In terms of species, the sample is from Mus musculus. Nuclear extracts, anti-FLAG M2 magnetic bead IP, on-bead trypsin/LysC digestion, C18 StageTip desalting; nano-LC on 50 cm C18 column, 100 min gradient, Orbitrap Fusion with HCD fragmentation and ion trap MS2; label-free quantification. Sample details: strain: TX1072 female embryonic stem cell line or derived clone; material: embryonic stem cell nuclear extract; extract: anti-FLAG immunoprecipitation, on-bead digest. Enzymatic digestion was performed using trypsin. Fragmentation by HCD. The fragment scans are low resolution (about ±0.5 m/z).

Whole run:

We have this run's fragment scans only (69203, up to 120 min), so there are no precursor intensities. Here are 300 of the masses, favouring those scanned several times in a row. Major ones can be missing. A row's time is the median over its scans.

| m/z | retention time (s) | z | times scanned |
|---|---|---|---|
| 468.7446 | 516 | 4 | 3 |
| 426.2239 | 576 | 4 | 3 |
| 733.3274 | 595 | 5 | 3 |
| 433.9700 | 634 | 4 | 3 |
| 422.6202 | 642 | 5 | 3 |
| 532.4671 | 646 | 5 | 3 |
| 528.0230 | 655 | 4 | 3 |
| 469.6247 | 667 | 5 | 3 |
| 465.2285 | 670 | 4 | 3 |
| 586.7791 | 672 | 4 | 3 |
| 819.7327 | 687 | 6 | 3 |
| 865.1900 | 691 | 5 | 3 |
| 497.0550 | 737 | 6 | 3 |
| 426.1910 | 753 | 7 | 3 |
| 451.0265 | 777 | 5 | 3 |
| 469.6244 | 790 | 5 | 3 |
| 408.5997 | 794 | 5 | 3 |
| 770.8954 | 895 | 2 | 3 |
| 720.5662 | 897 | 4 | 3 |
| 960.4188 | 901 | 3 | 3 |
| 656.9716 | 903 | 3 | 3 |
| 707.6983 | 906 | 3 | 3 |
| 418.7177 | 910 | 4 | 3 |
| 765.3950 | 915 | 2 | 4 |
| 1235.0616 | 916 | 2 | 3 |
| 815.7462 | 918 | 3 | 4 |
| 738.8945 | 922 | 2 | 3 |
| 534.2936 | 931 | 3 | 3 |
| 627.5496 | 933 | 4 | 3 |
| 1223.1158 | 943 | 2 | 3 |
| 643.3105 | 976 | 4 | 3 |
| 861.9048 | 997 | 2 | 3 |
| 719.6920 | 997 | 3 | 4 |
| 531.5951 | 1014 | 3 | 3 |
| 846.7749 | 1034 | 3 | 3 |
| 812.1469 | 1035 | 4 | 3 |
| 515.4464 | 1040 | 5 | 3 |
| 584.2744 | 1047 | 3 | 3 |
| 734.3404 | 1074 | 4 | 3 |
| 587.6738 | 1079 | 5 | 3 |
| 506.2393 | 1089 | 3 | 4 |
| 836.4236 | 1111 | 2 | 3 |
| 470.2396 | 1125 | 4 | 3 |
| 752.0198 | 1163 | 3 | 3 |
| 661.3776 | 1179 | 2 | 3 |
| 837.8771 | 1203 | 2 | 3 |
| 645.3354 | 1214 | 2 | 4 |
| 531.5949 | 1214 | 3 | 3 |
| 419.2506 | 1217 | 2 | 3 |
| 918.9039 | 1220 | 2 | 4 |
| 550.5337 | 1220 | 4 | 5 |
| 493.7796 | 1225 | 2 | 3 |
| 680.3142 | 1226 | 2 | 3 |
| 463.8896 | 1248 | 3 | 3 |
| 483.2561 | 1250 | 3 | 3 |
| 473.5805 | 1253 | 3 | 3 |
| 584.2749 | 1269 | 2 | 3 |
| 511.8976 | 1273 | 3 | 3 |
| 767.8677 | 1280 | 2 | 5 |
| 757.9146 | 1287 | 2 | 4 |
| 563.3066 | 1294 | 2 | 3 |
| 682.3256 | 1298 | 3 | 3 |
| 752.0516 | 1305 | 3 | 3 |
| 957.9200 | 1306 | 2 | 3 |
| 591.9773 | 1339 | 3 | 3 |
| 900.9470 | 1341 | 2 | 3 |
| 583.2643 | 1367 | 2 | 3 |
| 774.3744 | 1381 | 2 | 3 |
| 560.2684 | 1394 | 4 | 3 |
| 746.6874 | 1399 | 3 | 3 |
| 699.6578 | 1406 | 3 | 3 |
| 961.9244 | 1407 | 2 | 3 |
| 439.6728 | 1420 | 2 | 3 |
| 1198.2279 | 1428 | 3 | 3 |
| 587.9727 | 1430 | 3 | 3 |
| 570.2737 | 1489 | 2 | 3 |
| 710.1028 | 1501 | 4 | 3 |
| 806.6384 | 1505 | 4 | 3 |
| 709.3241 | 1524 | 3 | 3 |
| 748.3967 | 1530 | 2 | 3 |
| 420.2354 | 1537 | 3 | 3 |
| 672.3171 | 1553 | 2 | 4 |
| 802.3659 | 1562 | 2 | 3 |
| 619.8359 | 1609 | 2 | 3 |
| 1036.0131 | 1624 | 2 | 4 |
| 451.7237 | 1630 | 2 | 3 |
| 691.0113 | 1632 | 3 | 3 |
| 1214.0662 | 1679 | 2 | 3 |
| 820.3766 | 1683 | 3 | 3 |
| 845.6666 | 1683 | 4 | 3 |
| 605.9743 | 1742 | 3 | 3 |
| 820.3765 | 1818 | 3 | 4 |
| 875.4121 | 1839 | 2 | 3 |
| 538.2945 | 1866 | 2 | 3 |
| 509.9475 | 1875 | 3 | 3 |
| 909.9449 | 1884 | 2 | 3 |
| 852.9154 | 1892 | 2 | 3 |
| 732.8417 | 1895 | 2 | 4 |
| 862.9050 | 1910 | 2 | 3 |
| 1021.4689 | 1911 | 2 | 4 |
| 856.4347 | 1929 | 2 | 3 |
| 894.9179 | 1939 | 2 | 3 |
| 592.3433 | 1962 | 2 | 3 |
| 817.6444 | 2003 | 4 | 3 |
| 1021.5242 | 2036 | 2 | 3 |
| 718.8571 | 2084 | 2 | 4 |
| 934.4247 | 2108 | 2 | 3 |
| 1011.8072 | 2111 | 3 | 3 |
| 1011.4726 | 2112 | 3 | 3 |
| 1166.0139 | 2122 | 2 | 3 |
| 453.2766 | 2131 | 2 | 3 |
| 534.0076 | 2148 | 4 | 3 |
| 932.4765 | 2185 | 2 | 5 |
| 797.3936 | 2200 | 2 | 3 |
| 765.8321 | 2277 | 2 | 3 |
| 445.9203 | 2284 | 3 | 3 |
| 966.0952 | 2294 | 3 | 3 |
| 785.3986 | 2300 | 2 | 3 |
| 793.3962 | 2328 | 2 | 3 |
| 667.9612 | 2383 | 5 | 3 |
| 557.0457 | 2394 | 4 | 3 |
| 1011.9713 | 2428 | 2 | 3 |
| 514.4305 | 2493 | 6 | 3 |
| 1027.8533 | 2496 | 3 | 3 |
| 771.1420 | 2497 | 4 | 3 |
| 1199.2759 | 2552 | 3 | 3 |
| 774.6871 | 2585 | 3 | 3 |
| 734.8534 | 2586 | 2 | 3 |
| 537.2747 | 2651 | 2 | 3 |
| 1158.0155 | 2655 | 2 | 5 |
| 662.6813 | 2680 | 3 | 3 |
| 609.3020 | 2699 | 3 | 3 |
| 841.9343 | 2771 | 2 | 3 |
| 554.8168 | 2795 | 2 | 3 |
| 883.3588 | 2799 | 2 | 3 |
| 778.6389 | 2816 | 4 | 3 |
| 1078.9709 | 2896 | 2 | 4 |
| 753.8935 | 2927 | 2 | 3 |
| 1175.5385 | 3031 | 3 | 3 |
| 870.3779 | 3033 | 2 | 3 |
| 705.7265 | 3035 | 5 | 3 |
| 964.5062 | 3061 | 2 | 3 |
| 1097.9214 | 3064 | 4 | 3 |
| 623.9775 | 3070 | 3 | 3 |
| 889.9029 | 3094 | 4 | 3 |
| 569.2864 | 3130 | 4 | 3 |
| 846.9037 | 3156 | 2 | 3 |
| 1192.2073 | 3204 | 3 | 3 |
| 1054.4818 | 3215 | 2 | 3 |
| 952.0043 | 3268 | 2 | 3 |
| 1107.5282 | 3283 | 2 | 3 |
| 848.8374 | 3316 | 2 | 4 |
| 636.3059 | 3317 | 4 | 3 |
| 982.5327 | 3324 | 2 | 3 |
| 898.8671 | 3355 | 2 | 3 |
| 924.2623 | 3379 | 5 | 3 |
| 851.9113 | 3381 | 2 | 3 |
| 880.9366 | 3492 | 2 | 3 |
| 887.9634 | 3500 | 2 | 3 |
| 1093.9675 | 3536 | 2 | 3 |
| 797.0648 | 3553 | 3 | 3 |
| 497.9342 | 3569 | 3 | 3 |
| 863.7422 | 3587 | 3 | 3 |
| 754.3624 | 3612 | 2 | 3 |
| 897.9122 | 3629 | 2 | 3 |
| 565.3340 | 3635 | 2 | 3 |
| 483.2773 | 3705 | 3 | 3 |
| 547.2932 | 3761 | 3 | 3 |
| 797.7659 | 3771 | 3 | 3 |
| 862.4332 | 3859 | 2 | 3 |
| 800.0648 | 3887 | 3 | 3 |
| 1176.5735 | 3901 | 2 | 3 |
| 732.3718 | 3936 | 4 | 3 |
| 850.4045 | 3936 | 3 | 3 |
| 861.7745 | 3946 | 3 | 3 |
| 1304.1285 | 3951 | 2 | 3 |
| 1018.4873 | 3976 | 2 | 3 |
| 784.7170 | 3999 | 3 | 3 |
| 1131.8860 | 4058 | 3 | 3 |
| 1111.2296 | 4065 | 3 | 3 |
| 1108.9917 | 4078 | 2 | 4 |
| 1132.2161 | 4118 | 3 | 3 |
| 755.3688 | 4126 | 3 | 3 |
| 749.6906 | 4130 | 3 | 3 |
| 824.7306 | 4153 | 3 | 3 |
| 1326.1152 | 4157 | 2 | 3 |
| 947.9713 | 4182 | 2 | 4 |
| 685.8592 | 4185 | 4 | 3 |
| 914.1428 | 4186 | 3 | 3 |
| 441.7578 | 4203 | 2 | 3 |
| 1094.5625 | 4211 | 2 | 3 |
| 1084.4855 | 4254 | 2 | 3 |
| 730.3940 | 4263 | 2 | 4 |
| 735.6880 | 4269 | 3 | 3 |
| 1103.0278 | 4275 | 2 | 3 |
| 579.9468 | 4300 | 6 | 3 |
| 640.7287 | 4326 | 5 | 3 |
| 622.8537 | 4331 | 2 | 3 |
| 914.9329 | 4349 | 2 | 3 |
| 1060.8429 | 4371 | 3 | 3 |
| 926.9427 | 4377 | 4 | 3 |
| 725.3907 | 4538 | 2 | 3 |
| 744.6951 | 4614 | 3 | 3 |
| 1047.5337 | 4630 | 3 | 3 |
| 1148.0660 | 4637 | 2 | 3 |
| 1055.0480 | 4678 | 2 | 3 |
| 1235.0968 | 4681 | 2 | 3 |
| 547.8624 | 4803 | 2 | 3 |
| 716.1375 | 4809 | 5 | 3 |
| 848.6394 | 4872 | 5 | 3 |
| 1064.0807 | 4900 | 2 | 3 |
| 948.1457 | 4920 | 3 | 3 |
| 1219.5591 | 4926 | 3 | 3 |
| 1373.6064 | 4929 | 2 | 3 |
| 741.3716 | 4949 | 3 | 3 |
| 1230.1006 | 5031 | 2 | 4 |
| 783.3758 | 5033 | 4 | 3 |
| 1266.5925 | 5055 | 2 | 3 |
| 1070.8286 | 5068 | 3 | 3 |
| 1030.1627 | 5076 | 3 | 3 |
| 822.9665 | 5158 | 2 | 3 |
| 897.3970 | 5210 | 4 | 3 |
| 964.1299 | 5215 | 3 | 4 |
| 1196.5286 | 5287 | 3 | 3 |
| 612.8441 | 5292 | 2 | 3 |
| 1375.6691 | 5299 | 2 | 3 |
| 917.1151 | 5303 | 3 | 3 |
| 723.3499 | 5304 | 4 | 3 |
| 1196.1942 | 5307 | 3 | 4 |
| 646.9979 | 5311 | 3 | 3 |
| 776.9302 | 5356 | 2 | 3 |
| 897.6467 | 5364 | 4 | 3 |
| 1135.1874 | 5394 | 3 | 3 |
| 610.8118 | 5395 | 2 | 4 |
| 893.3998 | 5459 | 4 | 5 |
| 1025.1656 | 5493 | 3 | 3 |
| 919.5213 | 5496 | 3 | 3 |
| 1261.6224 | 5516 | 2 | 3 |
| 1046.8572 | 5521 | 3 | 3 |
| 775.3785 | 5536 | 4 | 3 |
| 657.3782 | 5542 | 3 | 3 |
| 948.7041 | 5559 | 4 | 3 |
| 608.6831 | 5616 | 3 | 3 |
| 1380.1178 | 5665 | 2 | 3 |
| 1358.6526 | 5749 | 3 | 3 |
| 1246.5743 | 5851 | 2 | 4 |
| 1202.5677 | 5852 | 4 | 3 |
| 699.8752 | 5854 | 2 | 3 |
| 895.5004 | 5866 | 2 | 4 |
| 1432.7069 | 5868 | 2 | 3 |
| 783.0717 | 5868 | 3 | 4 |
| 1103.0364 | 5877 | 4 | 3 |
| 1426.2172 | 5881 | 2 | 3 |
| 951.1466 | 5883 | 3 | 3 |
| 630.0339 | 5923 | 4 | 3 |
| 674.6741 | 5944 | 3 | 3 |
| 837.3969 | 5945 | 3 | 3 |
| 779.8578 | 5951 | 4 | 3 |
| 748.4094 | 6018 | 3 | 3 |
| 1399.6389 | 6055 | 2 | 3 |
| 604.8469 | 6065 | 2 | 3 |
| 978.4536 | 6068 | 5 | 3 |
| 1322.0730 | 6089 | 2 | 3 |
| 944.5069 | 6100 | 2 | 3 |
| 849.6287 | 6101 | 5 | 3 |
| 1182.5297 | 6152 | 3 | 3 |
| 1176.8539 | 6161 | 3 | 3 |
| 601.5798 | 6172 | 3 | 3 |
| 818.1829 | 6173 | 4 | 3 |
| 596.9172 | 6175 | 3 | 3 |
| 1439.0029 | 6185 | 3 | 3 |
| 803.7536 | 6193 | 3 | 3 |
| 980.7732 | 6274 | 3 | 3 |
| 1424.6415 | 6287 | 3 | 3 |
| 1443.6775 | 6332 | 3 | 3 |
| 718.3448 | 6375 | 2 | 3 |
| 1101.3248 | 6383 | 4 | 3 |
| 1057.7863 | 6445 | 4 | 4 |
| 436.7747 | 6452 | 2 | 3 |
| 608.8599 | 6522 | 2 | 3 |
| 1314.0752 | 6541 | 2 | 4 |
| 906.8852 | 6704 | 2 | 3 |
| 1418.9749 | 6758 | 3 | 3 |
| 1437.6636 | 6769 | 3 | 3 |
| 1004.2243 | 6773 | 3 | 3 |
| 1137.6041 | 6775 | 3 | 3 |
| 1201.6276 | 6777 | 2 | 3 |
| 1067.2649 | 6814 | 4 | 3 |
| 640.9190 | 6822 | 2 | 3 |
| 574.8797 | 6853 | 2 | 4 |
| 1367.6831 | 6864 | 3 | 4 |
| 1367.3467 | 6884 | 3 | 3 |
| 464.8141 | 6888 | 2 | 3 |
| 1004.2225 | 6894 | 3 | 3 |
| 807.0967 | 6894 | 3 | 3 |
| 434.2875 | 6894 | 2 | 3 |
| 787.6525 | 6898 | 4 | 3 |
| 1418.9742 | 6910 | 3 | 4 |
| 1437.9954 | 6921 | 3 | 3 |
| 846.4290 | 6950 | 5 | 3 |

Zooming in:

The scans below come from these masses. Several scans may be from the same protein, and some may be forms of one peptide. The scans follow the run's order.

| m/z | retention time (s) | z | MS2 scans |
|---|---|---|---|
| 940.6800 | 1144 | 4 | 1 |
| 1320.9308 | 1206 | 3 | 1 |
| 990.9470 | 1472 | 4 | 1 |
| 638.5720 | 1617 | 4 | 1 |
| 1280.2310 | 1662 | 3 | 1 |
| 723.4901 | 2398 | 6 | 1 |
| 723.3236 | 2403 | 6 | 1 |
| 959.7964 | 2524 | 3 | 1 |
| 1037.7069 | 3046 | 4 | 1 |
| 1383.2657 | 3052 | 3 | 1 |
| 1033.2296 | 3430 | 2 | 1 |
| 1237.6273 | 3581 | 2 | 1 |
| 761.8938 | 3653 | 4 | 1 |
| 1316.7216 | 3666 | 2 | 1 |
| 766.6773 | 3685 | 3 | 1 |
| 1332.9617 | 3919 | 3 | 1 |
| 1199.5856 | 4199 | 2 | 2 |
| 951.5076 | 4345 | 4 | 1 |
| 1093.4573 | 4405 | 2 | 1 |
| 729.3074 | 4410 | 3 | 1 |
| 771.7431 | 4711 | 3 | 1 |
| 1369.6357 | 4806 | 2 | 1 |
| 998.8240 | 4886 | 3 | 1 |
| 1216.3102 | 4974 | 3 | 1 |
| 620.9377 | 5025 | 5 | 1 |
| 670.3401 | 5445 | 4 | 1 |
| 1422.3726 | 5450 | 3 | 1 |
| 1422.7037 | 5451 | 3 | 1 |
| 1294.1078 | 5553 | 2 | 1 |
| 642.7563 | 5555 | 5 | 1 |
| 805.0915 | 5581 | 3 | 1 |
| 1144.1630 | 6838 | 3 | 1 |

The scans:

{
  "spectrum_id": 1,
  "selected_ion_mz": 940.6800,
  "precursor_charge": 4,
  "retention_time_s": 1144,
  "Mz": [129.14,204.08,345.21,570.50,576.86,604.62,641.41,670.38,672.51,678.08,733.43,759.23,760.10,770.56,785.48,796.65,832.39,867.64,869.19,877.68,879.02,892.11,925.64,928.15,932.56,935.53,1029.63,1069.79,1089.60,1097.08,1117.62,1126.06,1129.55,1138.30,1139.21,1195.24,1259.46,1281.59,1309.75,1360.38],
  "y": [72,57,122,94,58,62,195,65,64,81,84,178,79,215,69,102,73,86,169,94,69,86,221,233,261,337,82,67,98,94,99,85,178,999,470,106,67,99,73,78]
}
Best match: GKQADVADQQTTELPAENGETEN[Deamidated]QSPASEEEKEAK
Posterior probability: 0.30
Alternative assignments: GKQADVADQQTTELPAEN[Deamidated]GETENQSPASEEEKEAK (0.30); GKQADVADQQTTELPAENGETENQ[Deamidated]SPASEEEKEAK (0.25)
The fragments leave the site open.
Source protein: Non-histone chromosomal protein HMG-14 (Hmgn1, P18608)
Peak identities (first sequence):
mz,ion
129.14,y1-18
670.38,b7
733.43,y6
759.23,y21^3+
785.48,b8
796.65,y22^3+
892.11,b17^2+
932.56,y17^2+
1089.60,y20^2+
1117.62,y10
1126.06,y31^3+
1138.30,y21^2+
1259.46,y23^2+
1309.75,y24^2+
1360.38,y25^2+

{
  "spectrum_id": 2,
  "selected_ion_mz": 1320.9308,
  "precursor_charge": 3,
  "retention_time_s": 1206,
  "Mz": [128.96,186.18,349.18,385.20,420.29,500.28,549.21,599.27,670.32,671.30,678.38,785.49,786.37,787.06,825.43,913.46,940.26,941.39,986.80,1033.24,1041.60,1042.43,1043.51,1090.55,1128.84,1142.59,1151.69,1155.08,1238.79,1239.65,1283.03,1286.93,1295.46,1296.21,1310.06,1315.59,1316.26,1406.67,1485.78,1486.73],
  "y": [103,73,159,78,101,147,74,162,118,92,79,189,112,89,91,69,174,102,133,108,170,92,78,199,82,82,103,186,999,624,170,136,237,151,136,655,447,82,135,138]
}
Best match: GKQADVADQQTTELPAENGETENQSPASEEEKEAKSD
Posterior probability: 0.99
Source protein: Non-histone chromosomal protein HMG-14 (Hmgn1, P18608)
Peak identities:
mz,ion
186.18,b2
349.18,y3
385.20,b4
420.29,y4
500.28,b5
549.21,y5
599.27,b6
670.32,b7
785.49,b8
786.37,b8 13C
913.46,b9
940.26,y17^2+ or b18-18^2+
1033.24,y19^2+ or b20-18^2+
1041.60,b10
1042.43,b10 13C
1142.59,b11
1151.69,y10
1238.79,y23^2+
1295.46,y24^2+
1406.67,y13
1485.78,b14
1486.73,b14 13C

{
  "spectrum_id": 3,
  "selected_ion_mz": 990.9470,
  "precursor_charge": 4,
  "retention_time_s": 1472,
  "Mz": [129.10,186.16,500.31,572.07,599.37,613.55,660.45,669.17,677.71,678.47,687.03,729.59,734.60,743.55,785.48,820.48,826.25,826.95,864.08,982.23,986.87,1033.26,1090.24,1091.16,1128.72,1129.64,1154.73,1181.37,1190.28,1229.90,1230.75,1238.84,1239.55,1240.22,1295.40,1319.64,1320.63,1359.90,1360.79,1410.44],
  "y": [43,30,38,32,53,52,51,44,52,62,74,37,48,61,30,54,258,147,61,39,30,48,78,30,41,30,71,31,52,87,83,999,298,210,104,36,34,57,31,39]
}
Same neutral mass as scan 2, in a different charge state, but 4 min later. Recurring here: that scan's b2, b5, b6, b8, y23^2+ and y24^2+.
Best match: GKQADVADQQTTELPAENGETENQSPASEEEKEAKSD
Posterior probability: 0.90
Source protein: Non-histone chromosomal protein HMG-14 (Hmgn1, P18608)
Peak identities:
mz,ion
186.16,b2
500.31,b5
572.07,b11^2+
599.37,b6
687.03,b13^2+
743.55,b14^2+
785.48,b8
826.25,y23^3+
1090.24,y20^2+
1190.28,y22^2+
1229.90,y23-18^2+ or y23-17^2+
1238.84,y23^2+
1295.40,y24^2+
1319.64,y12
1320.63,y12 13C
1359.90,y25^2+
1410.44,y26^2+

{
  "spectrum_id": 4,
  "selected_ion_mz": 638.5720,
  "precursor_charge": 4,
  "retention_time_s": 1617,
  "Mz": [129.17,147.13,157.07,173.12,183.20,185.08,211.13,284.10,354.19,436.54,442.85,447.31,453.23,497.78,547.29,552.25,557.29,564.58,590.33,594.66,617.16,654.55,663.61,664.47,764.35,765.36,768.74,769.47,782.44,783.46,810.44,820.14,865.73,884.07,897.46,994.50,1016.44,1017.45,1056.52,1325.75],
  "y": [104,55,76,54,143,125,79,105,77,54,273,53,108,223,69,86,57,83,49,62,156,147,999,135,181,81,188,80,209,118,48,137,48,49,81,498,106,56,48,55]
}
Best match: SHEVVETMCPLPTATTGNVHTAKK
Posterior probability: 0.99
Source protein: KN motif and ankyrin repeat domain-containing protein 2 (Kank2, Q8BX02)
Peak identities:
mz,ion
129.17,y1-18 or y2-18^2+
147.13,y1
354.19,b3
442.85,y13^3+
447.31,y4
453.23,b4
547.29,y16^3+
552.25,b5
557.29,b10^2+
564.58,y11^2+
654.55,y13-18^2+
663.61,y13^2+
764.35,b7-18
765.36,b7-18 13C
768.74,y15^2+
782.44,b7
783.46,b7 13C
820.14,y16^2+
1016.44,b9
1017.45,b9 13C
1056.52,y10
1325.75,y13

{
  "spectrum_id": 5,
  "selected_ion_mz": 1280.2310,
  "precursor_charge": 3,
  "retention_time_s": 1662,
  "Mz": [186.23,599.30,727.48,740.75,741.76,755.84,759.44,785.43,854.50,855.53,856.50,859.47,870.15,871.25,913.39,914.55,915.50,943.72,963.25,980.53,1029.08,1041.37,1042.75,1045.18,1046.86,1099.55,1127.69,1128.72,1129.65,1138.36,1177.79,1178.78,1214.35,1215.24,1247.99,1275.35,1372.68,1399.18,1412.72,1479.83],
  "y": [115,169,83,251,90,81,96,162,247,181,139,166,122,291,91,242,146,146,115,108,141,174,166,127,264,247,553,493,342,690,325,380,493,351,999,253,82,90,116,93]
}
Best match: GKQADVADQQTTELPAENGETENQS[Phospho]PASEEEKEAK
Posterior probability: 0.50
Alternative assignments: GKQADVADQQTTELPAENGETENQSPAS[Phospho]EEEKEAK (0.30)
The fragments leave the site open.
Source protein: Non-histone chromosomal protein HMG-14 (Hmgn1, P18608), if the peptide is right
Peak identities (first sequence):
mz,ion
186.23,b2
599.30,b6
785.43,b8
913.39,b9
943.72,y16^2+ or y26-98^3+
1029.08,y18^2+
1041.37,b10
1099.55,y10-18
1177.79,y21^2+
1214.35,b23^2+
1247.99,parent-98^3+
1372.68,b13
1412.72,y12

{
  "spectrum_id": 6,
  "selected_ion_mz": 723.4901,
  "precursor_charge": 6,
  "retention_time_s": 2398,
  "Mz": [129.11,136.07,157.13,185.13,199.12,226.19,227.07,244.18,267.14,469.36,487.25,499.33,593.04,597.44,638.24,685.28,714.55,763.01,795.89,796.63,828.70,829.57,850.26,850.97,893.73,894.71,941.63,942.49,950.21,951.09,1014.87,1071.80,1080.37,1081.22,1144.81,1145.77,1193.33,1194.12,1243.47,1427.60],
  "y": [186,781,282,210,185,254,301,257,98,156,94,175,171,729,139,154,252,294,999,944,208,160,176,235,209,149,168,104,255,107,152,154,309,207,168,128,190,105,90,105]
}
Best match: ALEETEEDHEEDPMMYPEMELESEKENKEQSQPKPK with an M+2 precursor
Posterior probability: 0.65
Alternative assignments: ALEETEEDHEEDPMMYPEMELESEKENKEQSQ[Deamidated]PKPK with an M+1 precursor (0.15); ALEETEEDHEEDPMMYPEMELESEKEN[Deamidated]KEQSQPKPK with an M+1 precursor (0.05)
A deamidated peptide is hard to tell from a heavier isotope of the unmodified one.
Source protein: Gap junction gamma-1 protein (Gjc1, P28229)
Peak identities (first sequence):
mz,ion
129.11,y1-18
136.07,immonium Y
157.13,a2
185.13,b2
226.19,y2-18
227.07,y2-17
244.18,y2
469.36,y4
597.44,y5
714.55,b12^2+ or y18-18^3+
763.01,b13^2+
795.89,y20^3+
828.70,b14^2+
850.26,y21^3+
941.63,y8
942.49,y8 13C
950.21,y16^2+
1014.87,y17^2+ or b17-18^2+
1080.37,y18^2+
1144.81,y19^2+
1193.33,y20^2+
1427.60,b12

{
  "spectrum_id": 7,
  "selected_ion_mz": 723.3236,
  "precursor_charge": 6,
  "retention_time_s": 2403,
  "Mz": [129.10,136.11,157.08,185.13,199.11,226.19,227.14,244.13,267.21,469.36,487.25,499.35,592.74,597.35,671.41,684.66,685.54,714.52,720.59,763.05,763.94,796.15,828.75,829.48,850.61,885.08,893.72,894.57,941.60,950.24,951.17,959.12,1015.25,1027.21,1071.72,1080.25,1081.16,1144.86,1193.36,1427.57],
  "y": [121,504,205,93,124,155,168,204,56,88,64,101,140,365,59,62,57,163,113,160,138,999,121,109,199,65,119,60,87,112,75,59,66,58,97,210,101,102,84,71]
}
Best match: ALEETEEDHEEDPMMYPEMELESEKENKEQSQPKPK with an M+1 precursor
Posterior probability: 0.85
Source protein: Gap junction gamma-1 protein (Gjc1, P28229)
Peak identities:
mz,ion
129.10,y1-18
136.11,immonium Y
157.08,a2
185.13,b2
226.19,y2-18
227.14,y2-17
244.13,y2
469.36,y4
592.74,b10^2+ or y10^2+
597.35,y5
714.52,b12^2+ or y18-18^3+
763.05,b13^2+
796.15,y20^3+
828.75,b14^2+ or y14^2+
941.60,y8
950.24,y16^2+
1080.25,y18^2+
1144.86,y19^2+ or b19-18^2+
1193.36,y20^2+
1427.57,b12

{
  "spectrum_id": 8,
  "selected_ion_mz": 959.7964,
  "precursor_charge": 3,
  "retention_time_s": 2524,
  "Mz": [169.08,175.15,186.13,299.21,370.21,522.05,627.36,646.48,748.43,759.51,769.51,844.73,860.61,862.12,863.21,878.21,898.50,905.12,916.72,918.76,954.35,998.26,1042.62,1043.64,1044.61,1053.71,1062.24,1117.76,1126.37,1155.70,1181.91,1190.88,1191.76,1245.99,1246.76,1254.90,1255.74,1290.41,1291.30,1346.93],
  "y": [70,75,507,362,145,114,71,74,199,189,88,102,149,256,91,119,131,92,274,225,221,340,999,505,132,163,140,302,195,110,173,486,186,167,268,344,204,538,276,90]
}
Best match: ANIAQEQQYGSHEEHLPADLETLQR
Posterior probability: 0.99
Source protein: Gap junction gamma-1 protein (Gjc1, P28229)
Peak identities:
mz,ion
169.08,b2-17
175.15,y1
186.13,b2
299.21,b3
370.21,b4
522.05,y9^2+
627.36,b6
646.48,y5
759.51,y6
844.73,y14^2+
860.61,y22^3+
862.12,b15^2+
898.50,y23^3+
916.72,y16^2+
918.76,b16^2+
998.26,y17^2+
1042.62,y9
1043.64,y9 13C
1062.24,y18^2+
1126.37,y19^2+
1155.70,y10
1190.88,y20^2+
1254.90,y21^2+
1290.41,y22^2+
1346.93,y23^2+

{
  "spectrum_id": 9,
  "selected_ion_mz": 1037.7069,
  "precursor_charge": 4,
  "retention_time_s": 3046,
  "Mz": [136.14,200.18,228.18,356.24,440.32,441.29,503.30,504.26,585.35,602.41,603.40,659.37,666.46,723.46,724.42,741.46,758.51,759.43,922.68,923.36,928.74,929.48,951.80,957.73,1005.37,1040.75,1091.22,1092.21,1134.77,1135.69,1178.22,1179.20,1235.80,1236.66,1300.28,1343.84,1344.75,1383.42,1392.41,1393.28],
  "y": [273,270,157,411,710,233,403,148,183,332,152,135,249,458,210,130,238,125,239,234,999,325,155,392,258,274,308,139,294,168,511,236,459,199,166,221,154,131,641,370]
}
Best match: NLQFVGVNGGYESPSEDSSTAENSEHESTENEGPEPPAR
Posterior probability: 0.99
Source protein: KN motif and ankyrin repeat domain-containing protein 2 (Kank2, Q8BX02)
Peak identities:
mz,ion
136.14,immonium Y
200.18,a2
228.18,b2
356.24,b3
440.32,y4
441.29,y4 13C
503.30,b4
504.26,b4 13C
585.35,b5-17
602.41,b5
603.40,b5 13C
659.37,b6
666.46,y6
723.46,y7
724.42,y7 13C
741.46,b7-17
758.51,b7
759.43,b7 13C
928.74,y26^3+
929.48,b9
951.80,y27-18^3+ or y27-17^3+
957.73,y27^3+
1040.75,y19^2+
1091.22,y20^2+
1134.77,y21^2+
1178.22,y22^2+
1235.80,y23^2+ or b24^2+
1300.28,y24^2+ or b25^2+
1343.84,y25^2+
1392.41,y26^2+

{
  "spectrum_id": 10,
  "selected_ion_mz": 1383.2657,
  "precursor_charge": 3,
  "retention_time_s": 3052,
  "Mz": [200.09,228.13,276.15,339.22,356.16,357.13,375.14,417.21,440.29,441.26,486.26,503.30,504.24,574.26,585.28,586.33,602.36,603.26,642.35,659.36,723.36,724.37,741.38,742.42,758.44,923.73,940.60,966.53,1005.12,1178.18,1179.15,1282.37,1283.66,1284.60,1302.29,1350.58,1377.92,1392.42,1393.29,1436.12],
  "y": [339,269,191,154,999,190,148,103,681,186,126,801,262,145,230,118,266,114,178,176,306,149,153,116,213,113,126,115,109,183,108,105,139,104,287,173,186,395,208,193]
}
The same neutral mass as scan 9, at another charge and at about the same time. Recurring here: scan 9's b4, b5, b6, b7, y4, y7, y22^2+ and y26^2+.
Best match: NLQFVGVNGGYESPSEDSSTAENSEHESTENEGPEPPAR
Posterior probability: 0.90
Source protein: KN motif and ankyrin repeat domain-containing protein 2 (Kank2, Q8BX02)
Peak identities:
mz,ion
200.09,a2
228.13,b2
339.22,b3-17
356.16,b3
357.13,b3 13C
440.29,y4
441.26,y4 13C
486.26,b4-17
503.30,b4
504.24,b4 13C
585.28,b5-17
586.33,b5-17 13C
602.36,b5
603.26,b5 13C
642.35,b6-17 or y12^2+
659.36,b6
723.36,y7
724.37,y7 13C
741.38,b7-17
758.44,b7
940.60,y17^2+
966.53,y9
1005.12,y18^2+
1178.18,y22^2+
1283.66,y12
1284.60,y12 13C
1392.42,y26^2+

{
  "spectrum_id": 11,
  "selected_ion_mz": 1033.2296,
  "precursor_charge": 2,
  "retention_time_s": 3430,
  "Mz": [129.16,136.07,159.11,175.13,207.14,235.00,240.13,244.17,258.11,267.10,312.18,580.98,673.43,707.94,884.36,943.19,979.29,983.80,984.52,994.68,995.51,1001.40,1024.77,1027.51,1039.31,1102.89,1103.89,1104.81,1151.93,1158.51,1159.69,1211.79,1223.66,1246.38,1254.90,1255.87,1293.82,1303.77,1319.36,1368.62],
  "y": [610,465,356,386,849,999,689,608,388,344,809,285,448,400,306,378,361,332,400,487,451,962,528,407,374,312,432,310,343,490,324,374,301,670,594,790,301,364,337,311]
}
Best match: unassigned

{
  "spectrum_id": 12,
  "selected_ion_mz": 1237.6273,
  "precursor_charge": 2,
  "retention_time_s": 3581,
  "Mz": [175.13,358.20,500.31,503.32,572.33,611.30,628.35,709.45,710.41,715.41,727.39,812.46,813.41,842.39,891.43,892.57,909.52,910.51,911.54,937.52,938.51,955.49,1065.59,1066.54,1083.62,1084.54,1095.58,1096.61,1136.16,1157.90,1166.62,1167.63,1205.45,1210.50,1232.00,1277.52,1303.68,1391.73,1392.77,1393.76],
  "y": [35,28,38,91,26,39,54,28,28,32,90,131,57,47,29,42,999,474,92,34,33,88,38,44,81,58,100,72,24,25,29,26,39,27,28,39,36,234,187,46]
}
Best match: AAQTQQVDLQPQAWPPPDTQVR
Posterior probability: 0.99
Source protein: KN motif and ankyrin repeat domain-containing protein 2 (Kank2, Q8BX02)
Peak identities:
mz,ion
175.13,y1
500.31,b5
503.32,y4
611.30,b6-17
628.35,b6
709.45,b7-18
710.41,b7-17
715.41,y6
727.39,b7
812.46,y7
813.41,y7 13C
842.39,b8
891.43,y8-18
892.57,y8-17
909.52,y8
910.51,y8 13C
937.52,b9-18
955.49,b9
1065.59,b10-18
1066.54,b10-17
1083.62,b10
1084.54,b10 13C
1095.58,y9
1096.61,y9 13C
1166.62,y10
1167.63,y10 13C
1391.73,y12
1392.77,y12 13C

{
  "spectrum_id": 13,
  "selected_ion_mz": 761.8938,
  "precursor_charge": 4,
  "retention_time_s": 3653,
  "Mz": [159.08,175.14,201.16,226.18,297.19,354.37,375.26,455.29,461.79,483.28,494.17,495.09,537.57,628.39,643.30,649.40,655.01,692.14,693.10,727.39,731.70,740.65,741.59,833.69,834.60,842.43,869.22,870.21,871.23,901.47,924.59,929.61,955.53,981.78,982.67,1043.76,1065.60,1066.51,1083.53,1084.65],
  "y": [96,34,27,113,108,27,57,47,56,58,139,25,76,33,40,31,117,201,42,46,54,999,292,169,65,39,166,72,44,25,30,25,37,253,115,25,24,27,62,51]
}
Relative to scan 12, the neutral mass is about 570.31 Da heavier. The peaks in common include that scan's b6, b8, b10 and y1.
Best match: AAQTQQVDLQPQAWPPPDTQVRVDTVR
Posterior probability: 0.99
Source protein: KN motif and ankyrin repeat domain-containing protein 2 (Kank2, Q8BX02)
Peak identities:
mz,ion
159.08,immonium W
175.14,y1
375.26,y3
483.28,b5-17
494.17,y13^3+
537.57,y9^2+
628.39,b6
655.01,y17^3+ or b12^2+
692.14,y12^2+
740.65,y13^2+
833.69,y14^2+
842.43,b8
869.22,y15^2+
981.78,y17^2+
1065.60,b10-18
1066.51,b10-17
1083.53,b10
1084.65,b10 13C

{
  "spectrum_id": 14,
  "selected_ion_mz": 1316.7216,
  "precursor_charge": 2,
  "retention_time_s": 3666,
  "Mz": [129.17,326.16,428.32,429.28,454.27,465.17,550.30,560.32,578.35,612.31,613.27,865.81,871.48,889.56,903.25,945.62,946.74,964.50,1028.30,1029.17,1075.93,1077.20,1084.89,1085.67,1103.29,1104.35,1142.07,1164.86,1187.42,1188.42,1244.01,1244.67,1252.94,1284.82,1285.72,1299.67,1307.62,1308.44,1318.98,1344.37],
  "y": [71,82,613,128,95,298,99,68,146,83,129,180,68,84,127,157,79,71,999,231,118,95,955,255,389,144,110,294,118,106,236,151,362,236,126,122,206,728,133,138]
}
Best match: YSVDIPLDKTVVNKDVFRDPALK
Posterior probability: 0.90
Source protein: Large ribosomal subunit protein eL27 (Rpl27, P61358)
Peak identities:
mz,ion
129.17,y1-18
428.32,y4
429.28,y4 13C
465.17,b4
550.30,a5
560.32,b5-18
578.35,b5
865.81,y15^2+
945.62,y8
946.74,y8 13C
1028.30,y18^2+
1084.89,y19^2+
1103.29,b19^2+
1187.42,b21^2+
1284.82,y11-18
1307.62,parent-18^2+

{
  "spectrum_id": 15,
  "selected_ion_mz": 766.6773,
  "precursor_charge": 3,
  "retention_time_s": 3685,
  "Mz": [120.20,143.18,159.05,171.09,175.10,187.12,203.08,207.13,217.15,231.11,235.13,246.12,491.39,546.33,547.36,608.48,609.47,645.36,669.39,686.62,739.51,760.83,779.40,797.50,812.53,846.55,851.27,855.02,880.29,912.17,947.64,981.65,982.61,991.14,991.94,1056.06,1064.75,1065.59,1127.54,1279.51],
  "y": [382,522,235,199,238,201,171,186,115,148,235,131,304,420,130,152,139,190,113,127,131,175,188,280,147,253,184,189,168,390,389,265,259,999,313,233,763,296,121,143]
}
Best match: unassigned

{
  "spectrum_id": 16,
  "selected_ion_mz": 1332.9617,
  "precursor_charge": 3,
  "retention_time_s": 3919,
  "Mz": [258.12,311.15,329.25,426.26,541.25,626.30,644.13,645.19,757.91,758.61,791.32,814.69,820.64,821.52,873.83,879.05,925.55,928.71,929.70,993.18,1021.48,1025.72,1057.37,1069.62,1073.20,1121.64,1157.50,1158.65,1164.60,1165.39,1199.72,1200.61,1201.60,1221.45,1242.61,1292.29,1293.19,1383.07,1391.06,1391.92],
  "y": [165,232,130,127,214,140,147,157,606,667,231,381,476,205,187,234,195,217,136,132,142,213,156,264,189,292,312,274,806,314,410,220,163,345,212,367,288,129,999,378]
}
Best match: EAQETCEPEAQPLEQGAAEEVELPGTEERPVLSSQSK with an M+1 precursor
Posterior probability: 0.85
Source protein: Rho GTPase-activating protein 32 (Arhgap32, Q811P8)
Peak identities:
mz,ion
311.15,b3-18
329.25,b3
541.25,b5-18
644.13,b6-18
645.19,b6-17
757.91,y14^2+
791.32,b7
814.69,y23^3+ or y15^2+
879.05,y16^2+
928.71,y17^2+
993.18,y18^2+
1057.37,y19^2+
1069.62,y30^3+
1157.50,y22^2+
1221.45,y23^2+
1242.61,y11-17
1391.06,y26^2+

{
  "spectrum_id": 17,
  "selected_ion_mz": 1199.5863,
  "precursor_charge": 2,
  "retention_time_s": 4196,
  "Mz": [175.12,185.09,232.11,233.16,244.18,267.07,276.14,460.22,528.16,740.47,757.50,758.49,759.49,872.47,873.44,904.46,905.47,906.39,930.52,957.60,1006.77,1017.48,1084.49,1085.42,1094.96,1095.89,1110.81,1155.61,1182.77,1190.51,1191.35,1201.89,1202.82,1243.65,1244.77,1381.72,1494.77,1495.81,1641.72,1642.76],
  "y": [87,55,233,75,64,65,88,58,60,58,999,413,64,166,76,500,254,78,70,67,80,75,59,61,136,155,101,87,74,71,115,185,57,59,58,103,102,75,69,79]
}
Best match: SRSELCLDLPEAPDDPAALETR
Posterior probability: 0.99
Source protein: KN motif and ankyrin repeat domain-containing protein 2 (Kank2, Q8BX02)
Peak identities:
mz,ion
175.12,y1
244.18,b2
276.14,y2
460.22,b4
740.47,y7-17
757.50,y7
758.49,y7 13C
872.47,y8
873.44,y8 13C
904.46,b8
905.47,b8 13C
1017.48,b9
1084.49,y10
1155.61,y11
1190.51,parent-18^2+
1191.35,parent-17^2+
1243.65,b11
1244.77,b11 13C
1381.72,y13
1494.77,y14
1495.81,y14 13C
1641.72,b15
1642.76,b15 13C

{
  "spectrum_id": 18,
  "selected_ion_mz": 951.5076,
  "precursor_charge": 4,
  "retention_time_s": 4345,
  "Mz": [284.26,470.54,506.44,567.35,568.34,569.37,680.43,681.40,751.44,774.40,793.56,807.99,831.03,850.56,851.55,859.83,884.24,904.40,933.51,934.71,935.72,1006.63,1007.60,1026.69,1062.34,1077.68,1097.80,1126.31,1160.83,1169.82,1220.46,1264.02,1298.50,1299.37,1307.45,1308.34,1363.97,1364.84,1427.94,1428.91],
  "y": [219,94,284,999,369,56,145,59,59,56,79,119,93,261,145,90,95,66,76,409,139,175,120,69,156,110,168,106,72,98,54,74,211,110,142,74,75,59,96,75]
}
Best match: RRLEDQAAAPSSGGLGSLTPSAAGSTSSLAGVGLLPPTPR
Posterior probability: 0.90
Source protein: KN motif and ankyrin repeat domain-containing protein 2 (Kank2, Q8BX02)
Peak identities:
mz,ion
284.26,y5^2+
506.44,b9^2+
567.35,y5
568.34,y5 13C
680.43,y6
681.40,y6 13C
793.56,y7
850.56,y8
851.55,y8 13C
884.24,b18^2+
933.51,b30^3+
934.71,b19^2+
1006.63,y10
1007.60,y10 13C
1026.69,b21^2+
1062.34,b22^2+
1077.68,y11
1097.80,b23^2+
1126.31,b24^2+
1160.83,b25-18^2+
1169.82,b25^2+
1220.46,b26^2+
1298.50,b28-18^2+ or b28-17^2+
1307.45,b28^2+
1363.97,b29^2+
1427.94,b31^2+

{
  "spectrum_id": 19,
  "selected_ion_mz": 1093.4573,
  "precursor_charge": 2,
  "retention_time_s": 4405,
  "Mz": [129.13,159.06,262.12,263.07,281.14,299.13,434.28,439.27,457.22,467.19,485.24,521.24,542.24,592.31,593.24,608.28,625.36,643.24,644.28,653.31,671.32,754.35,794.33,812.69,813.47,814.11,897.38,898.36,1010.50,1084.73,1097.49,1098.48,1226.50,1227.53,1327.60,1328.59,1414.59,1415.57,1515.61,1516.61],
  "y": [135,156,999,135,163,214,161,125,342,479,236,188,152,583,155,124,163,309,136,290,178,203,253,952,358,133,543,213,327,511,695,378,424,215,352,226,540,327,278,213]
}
Best match: GPGSWWTSTESLCSDASGDSR
Posterior probability: 0.99
Source protein: KN motif and ankyrin repeat domain-containing protein 2 (Kank2, Q8BX02)
Peak identities:
mz,ion
159.06,immonium W
262.12,y2
281.14,b4-18
299.13,b4
434.28,y4
457.22,a5
467.19,b5-18
485.24,b5
521.24,y5
592.31,y6
593.24,y6 13C
653.31,b6-18
671.32,b6
754.35,b7-18
794.33,y8
897.38,y9
898.36,y9 13C
1010.50,y10
1084.73,parent-18^2+
1097.49,y11
1098.48,y11 13C
1226.50,y12
1227.53,y12 13C
1327.60,y13
1328.59,y13 13C
1414.59,y14
1415.57,y14 13C
1515.61,y15
1516.61,y15 13C

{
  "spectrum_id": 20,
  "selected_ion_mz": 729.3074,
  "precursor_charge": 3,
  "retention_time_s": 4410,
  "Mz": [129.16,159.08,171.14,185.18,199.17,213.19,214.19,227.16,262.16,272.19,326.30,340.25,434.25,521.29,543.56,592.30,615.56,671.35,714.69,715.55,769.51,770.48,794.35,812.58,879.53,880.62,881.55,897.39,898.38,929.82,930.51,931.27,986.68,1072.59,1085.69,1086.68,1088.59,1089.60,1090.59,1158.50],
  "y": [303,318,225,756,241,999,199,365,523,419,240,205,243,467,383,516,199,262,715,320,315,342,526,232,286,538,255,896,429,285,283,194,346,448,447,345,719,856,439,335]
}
Same neutral mass as scan 19, at another charge and at about the same time. Recurring here: scan 19's b6, y2, y4, y5, y6, y8 and y9.
Best match: GPGSWWTSTESLCSDASGDSR
Posterior probability: 0.90
Source protein: KN motif and ankyrin repeat domain-containing protein 2 (Kank2, Q8BX02)
Peak identities:
mz,ion
159.08,immonium W
262.16,y2
434.25,y4
521.29,y5
592.30,y6
671.35,b6
794.35,y8
897.39,y9
898.38,y9 13C
1089.60,b10
1090.59,b10 13C

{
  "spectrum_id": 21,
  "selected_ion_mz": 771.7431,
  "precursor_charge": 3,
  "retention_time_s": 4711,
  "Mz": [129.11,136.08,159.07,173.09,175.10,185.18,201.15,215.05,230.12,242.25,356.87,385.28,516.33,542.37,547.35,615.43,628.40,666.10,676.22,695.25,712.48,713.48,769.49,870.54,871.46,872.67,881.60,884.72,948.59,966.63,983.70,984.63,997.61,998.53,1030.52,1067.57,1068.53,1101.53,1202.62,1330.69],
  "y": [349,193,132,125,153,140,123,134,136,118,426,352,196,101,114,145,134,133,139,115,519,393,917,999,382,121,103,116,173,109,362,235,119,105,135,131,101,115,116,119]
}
Best match: GDSSAEELKLATQLTGPVMPIR
Posterior probability: 0.99
Source protein: Large ribosomal subunit protein eL13 (Rpl13, P47963)
Peak identities:
mz,ion
173.09,b2
175.10,y1
356.87,y6^2+
385.28,y3
516.33,y4
542.37,b11-18^2+
615.43,y5
666.10,b13^2+
676.22,b7
712.48,y6
769.49,y7
870.54,y8
871.46,y8 13C
948.59,y17^2+
966.63,y9-17
983.70,y9
984.63,y9 13C
1030.52,b10
1101.53,b11
1202.62,b12
1330.69,b13

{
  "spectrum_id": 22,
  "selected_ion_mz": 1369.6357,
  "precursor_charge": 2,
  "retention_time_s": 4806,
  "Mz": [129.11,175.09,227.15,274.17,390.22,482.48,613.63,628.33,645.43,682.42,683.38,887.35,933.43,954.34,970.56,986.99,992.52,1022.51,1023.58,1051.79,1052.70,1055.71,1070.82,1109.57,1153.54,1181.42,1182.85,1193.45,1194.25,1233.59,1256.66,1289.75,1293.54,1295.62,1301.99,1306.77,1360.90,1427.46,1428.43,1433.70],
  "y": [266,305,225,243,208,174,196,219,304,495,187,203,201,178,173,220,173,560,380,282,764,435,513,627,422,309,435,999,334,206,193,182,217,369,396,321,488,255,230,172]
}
Best match: LIFFDGEEAFHHWSPQDSLYGSR
Posterior probability: 0.99
Source protein: Glutaminyl-peptide cyclotransferase (Qpct, Q9CYK2)
Peak identities:
mz,ion
175.09,y1
227.15,b2
682.42,y6
683.38,y6 13C
933.43,b8-18
1022.51,y9 or b9
1109.57,y10
1182.85,y20^2+
1256.66,y21^2+
1295.62,y11
1306.77,b11
1360.90,parent-18^2+

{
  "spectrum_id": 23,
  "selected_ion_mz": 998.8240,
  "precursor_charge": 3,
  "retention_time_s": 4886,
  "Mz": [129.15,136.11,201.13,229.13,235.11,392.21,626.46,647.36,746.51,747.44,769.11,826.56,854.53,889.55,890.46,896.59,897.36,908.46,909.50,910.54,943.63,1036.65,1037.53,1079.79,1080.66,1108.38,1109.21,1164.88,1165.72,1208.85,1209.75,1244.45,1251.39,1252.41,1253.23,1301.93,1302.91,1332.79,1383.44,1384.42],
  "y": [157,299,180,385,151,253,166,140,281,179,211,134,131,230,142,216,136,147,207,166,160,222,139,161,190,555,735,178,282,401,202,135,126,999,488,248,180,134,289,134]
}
Best match: VEYVSSLGSSVRNPCCPEDILPYPTIR
Posterior probability: 0.90
Source protein: Rho GTPase-activating protein 32 (Arhgap32, Q811P8)
Peak identities:
mz,ion
136.11,immonium Y
201.13,a2
229.13,b2
392.21,b3
647.36,b6-18
746.51,y6
1080.66,y19^2+
1108.38,b11
1109.21,y20^2+
1165.72,y21^2+
1208.85,y22^2+
1252.41,y23^2+

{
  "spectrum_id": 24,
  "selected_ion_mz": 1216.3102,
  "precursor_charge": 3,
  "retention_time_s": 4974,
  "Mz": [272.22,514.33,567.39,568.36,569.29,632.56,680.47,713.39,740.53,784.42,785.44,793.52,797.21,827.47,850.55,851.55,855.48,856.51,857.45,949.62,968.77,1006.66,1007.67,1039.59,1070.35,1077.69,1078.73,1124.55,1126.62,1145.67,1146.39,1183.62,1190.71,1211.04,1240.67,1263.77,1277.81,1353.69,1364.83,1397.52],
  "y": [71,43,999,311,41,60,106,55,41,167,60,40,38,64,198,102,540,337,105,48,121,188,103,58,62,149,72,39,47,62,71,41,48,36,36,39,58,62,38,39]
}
Compared with scan 18, this peptide measures about 156.09 Da lighter. Shared peaks include that scan's y5, y6, y7, y8, y10 and y11.
Best match: RLEDQAAAPSSGGLGSLTPSAAGSTSSLAGVGLLPPTPR
Posterior probability: 0.99
Source protein: KN motif and ankyrin repeat domain-containing protein 2 (Kank2, Q8BX02)
Peak identities:
mz,ion
272.22,y2
514.33,b4
567.39,y5
568.36,y5 13C
680.47,y6
713.39,b6
784.42,b7
785.44,b7 13C
793.52,y7
827.47,a8
850.55,y8
851.55,y8 13C
855.48,b8
856.51,b8 13C
949.62,y9
968.77,y21^2+
1006.66,y10
1007.67,y10 13C
1039.59,b10
1077.69,y11
1078.73,y11 13C
1126.62,b11
1183.62,b12
1190.71,y12
1240.67,b13
1277.81,y13
1353.69,b14
1364.83,y14

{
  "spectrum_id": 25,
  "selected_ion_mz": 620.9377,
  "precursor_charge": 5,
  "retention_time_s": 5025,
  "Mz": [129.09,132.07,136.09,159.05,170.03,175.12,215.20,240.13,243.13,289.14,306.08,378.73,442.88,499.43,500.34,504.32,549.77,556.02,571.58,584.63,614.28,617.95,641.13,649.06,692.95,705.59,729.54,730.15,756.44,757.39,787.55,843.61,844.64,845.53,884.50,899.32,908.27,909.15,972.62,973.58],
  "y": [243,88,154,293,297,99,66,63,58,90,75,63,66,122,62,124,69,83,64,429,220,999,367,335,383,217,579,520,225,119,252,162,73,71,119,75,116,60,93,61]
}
Best match: WFNRLQAIEKELYELGLLKDHSLER
Posterior probability: 0.99
Source protein: Glutaminyl-peptide cyclotransferase (Qpct, Q9CYK2)
Peak identities:
mz,ion
136.09,immonium Y
159.05,immonium W
175.12,y1
306.08,a2
378.73,y6^2+
442.88,y7^2+
499.43,y8^2+
504.32,y4
556.02,y9^2+
584.63,y10^2+
641.13,y11^2+
705.59,y12^2+
729.54,y18^3+
756.44,y6
757.39,y6 13C
843.61,y14^2+
884.50,y7
908.27,y15^2+

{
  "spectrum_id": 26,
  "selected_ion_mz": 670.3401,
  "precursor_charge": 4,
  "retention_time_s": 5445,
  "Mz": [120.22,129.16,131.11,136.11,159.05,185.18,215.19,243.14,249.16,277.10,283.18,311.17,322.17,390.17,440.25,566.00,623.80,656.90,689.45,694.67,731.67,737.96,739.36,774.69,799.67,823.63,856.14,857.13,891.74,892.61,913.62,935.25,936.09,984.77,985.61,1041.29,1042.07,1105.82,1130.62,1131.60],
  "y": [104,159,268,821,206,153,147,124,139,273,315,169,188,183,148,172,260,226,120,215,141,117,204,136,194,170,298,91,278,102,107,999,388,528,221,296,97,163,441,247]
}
Best match: SAYFELVSALCQHVPQVMKEEAAK
Posterior probability: 0.90
Source protein: E3 ubiquitin-protein ligase listerin (Ltn1, Q6A009)
Peak identities:
mz,ion
120.22,immonium F
129.16,y1-18
131.11,a2
136.11,immonium Y
159.05,b2
322.17,b3
566.00,y10^2+
623.80,y17^3+
656.90,b12^2+ or y18^3+
694.67,y19^3+
799.67,y14^2+
823.63,b15^2+
856.14,y15^2+
891.74,y16^2+
935.25,y17^2+
984.77,y18^2+
1041.29,y19^2+
1105.82,y20^2+
1130.62,y10
1131.60,y10 13C

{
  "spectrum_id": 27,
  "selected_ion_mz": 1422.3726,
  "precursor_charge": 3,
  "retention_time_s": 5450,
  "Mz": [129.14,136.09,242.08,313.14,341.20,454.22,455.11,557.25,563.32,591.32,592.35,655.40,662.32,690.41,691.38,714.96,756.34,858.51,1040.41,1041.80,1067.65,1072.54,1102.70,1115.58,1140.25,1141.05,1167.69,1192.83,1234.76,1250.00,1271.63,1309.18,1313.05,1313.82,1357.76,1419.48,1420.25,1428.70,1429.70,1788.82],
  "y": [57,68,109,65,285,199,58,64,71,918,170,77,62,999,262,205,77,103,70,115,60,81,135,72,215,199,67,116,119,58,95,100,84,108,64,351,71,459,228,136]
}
Best match: [Acetyl]-AQVLHVPAPFPGTPGQASPAAFPSKEPDPPYSVETPYGYR
Posterior probability: 0.90
Source protein: KN motif and ankyrin repeat domain-containing protein 2 (Kank2, Q8BX02)
Peak identities:
mz,ion
136.09,immonium Y
242.08,b2
313.14,a3
341.20,b3
454.22,b4
455.11,b4 13C
563.32,a5
591.32,b5
592.35,b5 13C
655.40,y5
662.32,a6
690.41,b6
691.38,b6 13C
714.96,y12^2+
756.34,y6
858.51,b8
1041.80,y18^2+
1102.70,b10
1192.83,y34^3+
1234.76,y22^2+
1271.63,y36^3+
1309.18,y37^3+
1313.05,b26^2+
1313.82,y24^2+
1357.76,b13
1419.48,b28^2+
1428.70,y12
1429.70,y12 13C
1788.82,y34^2+

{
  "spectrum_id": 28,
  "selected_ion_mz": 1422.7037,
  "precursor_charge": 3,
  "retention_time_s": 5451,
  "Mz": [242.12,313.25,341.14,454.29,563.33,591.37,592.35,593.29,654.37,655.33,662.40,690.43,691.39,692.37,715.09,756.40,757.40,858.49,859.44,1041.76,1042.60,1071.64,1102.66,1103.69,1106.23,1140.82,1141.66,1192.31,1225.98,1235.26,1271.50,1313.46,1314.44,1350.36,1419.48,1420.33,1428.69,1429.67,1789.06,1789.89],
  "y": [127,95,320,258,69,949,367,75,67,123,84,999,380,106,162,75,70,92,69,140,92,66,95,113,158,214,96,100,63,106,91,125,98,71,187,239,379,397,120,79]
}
Best match: [Carbamyl]-AQVLHVPAPFPGTPGQASPAAFPSKEPDPPYSVETPYGYR
Posterior probability: 0.25
Source protein: KN motif and ankyrin repeat domain-containing protein 2 (Kank2, Q8BX02), if the peptide is right
Peak identities:
mz,ion
655.33,y5
715.09,y12^2+
756.40,y6
1041.76,y18^2+
1071.64,y9
1103.69,b10
1271.50,y36^3+
1313.46,y24^2+ or b26^2+
1419.48,b28^2+
1428.69,y12
1429.67,y12 13C

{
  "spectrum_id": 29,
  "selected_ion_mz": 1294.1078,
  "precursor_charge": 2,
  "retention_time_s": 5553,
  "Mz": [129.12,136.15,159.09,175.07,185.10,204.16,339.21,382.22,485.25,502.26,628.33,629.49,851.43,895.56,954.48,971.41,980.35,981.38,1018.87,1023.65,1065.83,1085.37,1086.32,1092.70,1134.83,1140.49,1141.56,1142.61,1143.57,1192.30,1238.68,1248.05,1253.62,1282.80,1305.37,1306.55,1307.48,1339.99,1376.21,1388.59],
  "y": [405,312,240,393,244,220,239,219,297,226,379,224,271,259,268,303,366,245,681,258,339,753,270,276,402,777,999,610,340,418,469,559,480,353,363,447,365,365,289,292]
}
Best match: none found

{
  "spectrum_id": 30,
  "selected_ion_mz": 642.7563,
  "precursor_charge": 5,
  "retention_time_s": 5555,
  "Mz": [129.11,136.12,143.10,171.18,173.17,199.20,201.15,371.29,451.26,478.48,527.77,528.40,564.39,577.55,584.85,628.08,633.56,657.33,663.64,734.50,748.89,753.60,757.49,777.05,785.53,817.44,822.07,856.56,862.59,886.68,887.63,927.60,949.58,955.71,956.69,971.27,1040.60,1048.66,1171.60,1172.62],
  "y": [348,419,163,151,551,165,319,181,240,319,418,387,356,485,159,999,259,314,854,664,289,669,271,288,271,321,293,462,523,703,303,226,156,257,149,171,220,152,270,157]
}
Best match: SILRVDGDALMKDVEEIATVVVAKPRQEK
Posterior probability: 0.99
Source protein: Protein LLP homolog (Llph, Q9D945)
Peak identities:
mz,ion
129.11,y1-18
173.17,a2
201.15,b2
371.29,b7^2+
478.48,y8^2+
527.77,y9^2+
577.55,y10^2+
628.08,y11^2+
657.33,y5
663.64,y12^2+
748.89,b14-17^2+ or b14-18^2+
757.49,b14^2+
785.53,y6
822.07,b15^2+
856.56,y7
886.68,b16^2+
927.60,b9
955.71,y8
956.69,y8 13C
1040.60,b10
1171.60,b11
1172.62,b11 13C

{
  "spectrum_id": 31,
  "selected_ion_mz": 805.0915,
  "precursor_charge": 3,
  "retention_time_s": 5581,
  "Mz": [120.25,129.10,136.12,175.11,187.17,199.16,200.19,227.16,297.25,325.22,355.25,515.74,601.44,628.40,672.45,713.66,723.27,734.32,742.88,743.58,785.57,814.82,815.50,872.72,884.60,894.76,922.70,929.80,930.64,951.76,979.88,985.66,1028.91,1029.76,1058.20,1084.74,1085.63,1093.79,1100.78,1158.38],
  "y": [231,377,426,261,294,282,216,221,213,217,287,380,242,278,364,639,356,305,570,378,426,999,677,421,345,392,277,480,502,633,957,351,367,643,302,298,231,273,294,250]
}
Best match: GEPGGILCFLPGWQEIKGVQQR with an M+1 precursor
Posterior probability: 0.80
Source protein: ATP-dependent RNA helicase DHX30 (Dhx30, Q99PU8), if the peptide is right
Peak identities:
mz,ion
120.25,immonium F
175.11,y1
187.17,b2
672.45,y17^3+
713.66,y12^2+
742.88,y20^3+
894.76,y15^2+
951.76,y16^2+
1084.74,b11

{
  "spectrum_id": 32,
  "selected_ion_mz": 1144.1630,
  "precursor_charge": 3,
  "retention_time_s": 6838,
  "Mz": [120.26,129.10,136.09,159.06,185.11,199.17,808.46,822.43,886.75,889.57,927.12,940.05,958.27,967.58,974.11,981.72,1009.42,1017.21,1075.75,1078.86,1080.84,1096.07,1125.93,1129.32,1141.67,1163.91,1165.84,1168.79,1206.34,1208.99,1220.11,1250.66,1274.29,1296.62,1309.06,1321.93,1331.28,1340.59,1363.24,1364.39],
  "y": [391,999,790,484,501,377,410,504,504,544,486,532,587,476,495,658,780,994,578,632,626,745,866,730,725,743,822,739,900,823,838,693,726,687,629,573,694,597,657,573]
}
Best match: none found

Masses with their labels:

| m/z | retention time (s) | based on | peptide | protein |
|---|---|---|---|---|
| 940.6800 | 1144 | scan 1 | GKQADVADQQTTELPAENGETEN[Deamidated]QSPASEEEKEAK (site uncertain) | Hmgn1 |
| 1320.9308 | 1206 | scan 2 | GKQADVADQQTTELPAENGETENQSPASEEEKEAKSD | Hmgn1 |
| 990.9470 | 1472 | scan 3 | GKQADVADQQTTELPAENGETENQSPASEEEKEAKSD | Hmgn1 |
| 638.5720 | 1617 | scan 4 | SHEVVETMCPLPTATTGNVHTAKK | Kank2 |
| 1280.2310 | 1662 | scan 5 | GKQADVADQQTTELPAENGETENQS[Phospho]PASEEEKEAK (only a guess) | Hmgn1, if the peptide is right |
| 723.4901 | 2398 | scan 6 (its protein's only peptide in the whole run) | ALEETEEDHEEDPMMYPEMELESEKENKEQSQPKPK with an M+2 precursor (uncertain) | Gjc1 (rests on one peptide) |
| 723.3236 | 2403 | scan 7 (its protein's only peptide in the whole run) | ALEETEEDHEEDPMMYPEMELESEKENKEQSQPKPK with an M+1 precursor | Gjc1 (rests on one peptide) |
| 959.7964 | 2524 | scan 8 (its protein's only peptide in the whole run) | ANIAQEQQYGSHEEHLPADLETLQR | Gjc1 (rests on one peptide) |
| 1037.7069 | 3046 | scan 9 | NLQFVGVNGGYESPSEDSSTAENSEHESTENEGPEPPAR | Kank2 |
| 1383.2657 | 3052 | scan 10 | NLQFVGVNGGYESPSEDSSTAENSEHESTENEGPEPPAR | Kank2 |
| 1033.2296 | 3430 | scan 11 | not assigned | - |
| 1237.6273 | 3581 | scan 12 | AAQTQQVDLQPQAWPPPDTQVR | Kank2 |
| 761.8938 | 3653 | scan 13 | AAQTQQVDLQPQAWPPPDTQVRVDTVR | Kank2 |
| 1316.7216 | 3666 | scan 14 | YSVDIPLDKTVVNKDVFRDPALK | Rpl27 |
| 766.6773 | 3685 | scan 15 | not assigned | - |
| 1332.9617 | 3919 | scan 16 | EAQETCEPEAQPLEQGAAEEVELPGTEERPVLSSQSK with an M+1 precursor | Arhgap32 |
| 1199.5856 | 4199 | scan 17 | SRSELCLDLPEAPDDPAALETR | Kank2 |
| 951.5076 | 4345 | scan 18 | RRLEDQAAAPSSGGLGSLTPSAAGSTSSLAGVGLLPPTPR | Kank2 |
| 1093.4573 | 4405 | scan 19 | GPGSWWTSTESLCSDASGDSR | Kank2 |
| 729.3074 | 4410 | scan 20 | GPGSWWTSTESLCSDASGDSR | Kank2 |
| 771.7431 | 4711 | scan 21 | GDSSAEELKLATQLTGPVMPIR | Rpl13 |
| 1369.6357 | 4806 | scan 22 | LIFFDGEEAFHHWSPQDSLYGSR | Qpct |
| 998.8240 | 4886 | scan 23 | VEYVSSLGSSVRNPCCPEDILPYPTIR | Arhgap32 |
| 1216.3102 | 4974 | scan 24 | RLEDQAAAPSSGGLGSLTPSAAGSTSSLAGVGLLPPTPR | Kank2 |
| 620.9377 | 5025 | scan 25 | WFNRLQAIEKELYELGLLKDHSLER | Qpct |
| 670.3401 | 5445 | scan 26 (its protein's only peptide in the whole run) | SAYFELVSALCQHVPQVMKEEAAK | Ltn1 (rests on one peptide) |
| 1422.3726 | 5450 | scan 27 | [Acetyl]-AQVLHVPAPFPGTPGQASPAAFPSKEPDPPYSVETPYGYR | Kank2 |
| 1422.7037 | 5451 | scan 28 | [Carbamyl]-AQVLHVPAPFPGTPGQASPAAFPSKEPDPPYSVETPYGYR (only a guess) | Kank2, if the peptide is right |
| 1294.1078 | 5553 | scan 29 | not assigned | - |
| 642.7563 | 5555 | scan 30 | SILRVDGDALMKDVEEIATVVVAKPRQEK | Llph |
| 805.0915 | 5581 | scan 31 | GEPGGILCFLPGWQEIKGVQQR with an M+1 precursor (uncertain) | Dhx30, if the peptide is right |
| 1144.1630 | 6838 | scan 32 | not assigned | - |

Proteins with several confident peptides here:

- Scans 1, 2 and 3: 2 peptides of Non-histone chromosomal protein HMG-14 (Hmgn1, P18608). These scans cover residues 60-96 of its 96 residues. Scan 5 may belong here too.
- Scans 4, 9, 10, 12, 13, 17, 18, 19, 20, 24 and 27: 9 peptides of KN motif and ankyrin repeat domain-containing protein 2 (Kank2, Q8BX02). These scans cover residues 2-41, 76-96, 133-172, 246-267, 307-333, 383-406 and 491-529 of its 843 residues. Scan 28 may belong here too.
- Scans 6, 7 and 8: 2 peptides of Gap junction gamma-1 protein (Gjc1, P28229). These scans cover residues 126-161 and 316-340 of its 396 residues.
- Scans 16 and 23: 2 peptides of Rho GTPase-activating protein 32 (Arhgap32, Q811P8). These scans cover residues 967-1003 and 1558-1584 of its 2089 residues.
- Scans 22 and 25: 2 peptides of Glutaminyl-peptide cyclotransferase (Qpct, Q9CYK2). These scans cover residues 196-218 and 268-292 of its 362 residues.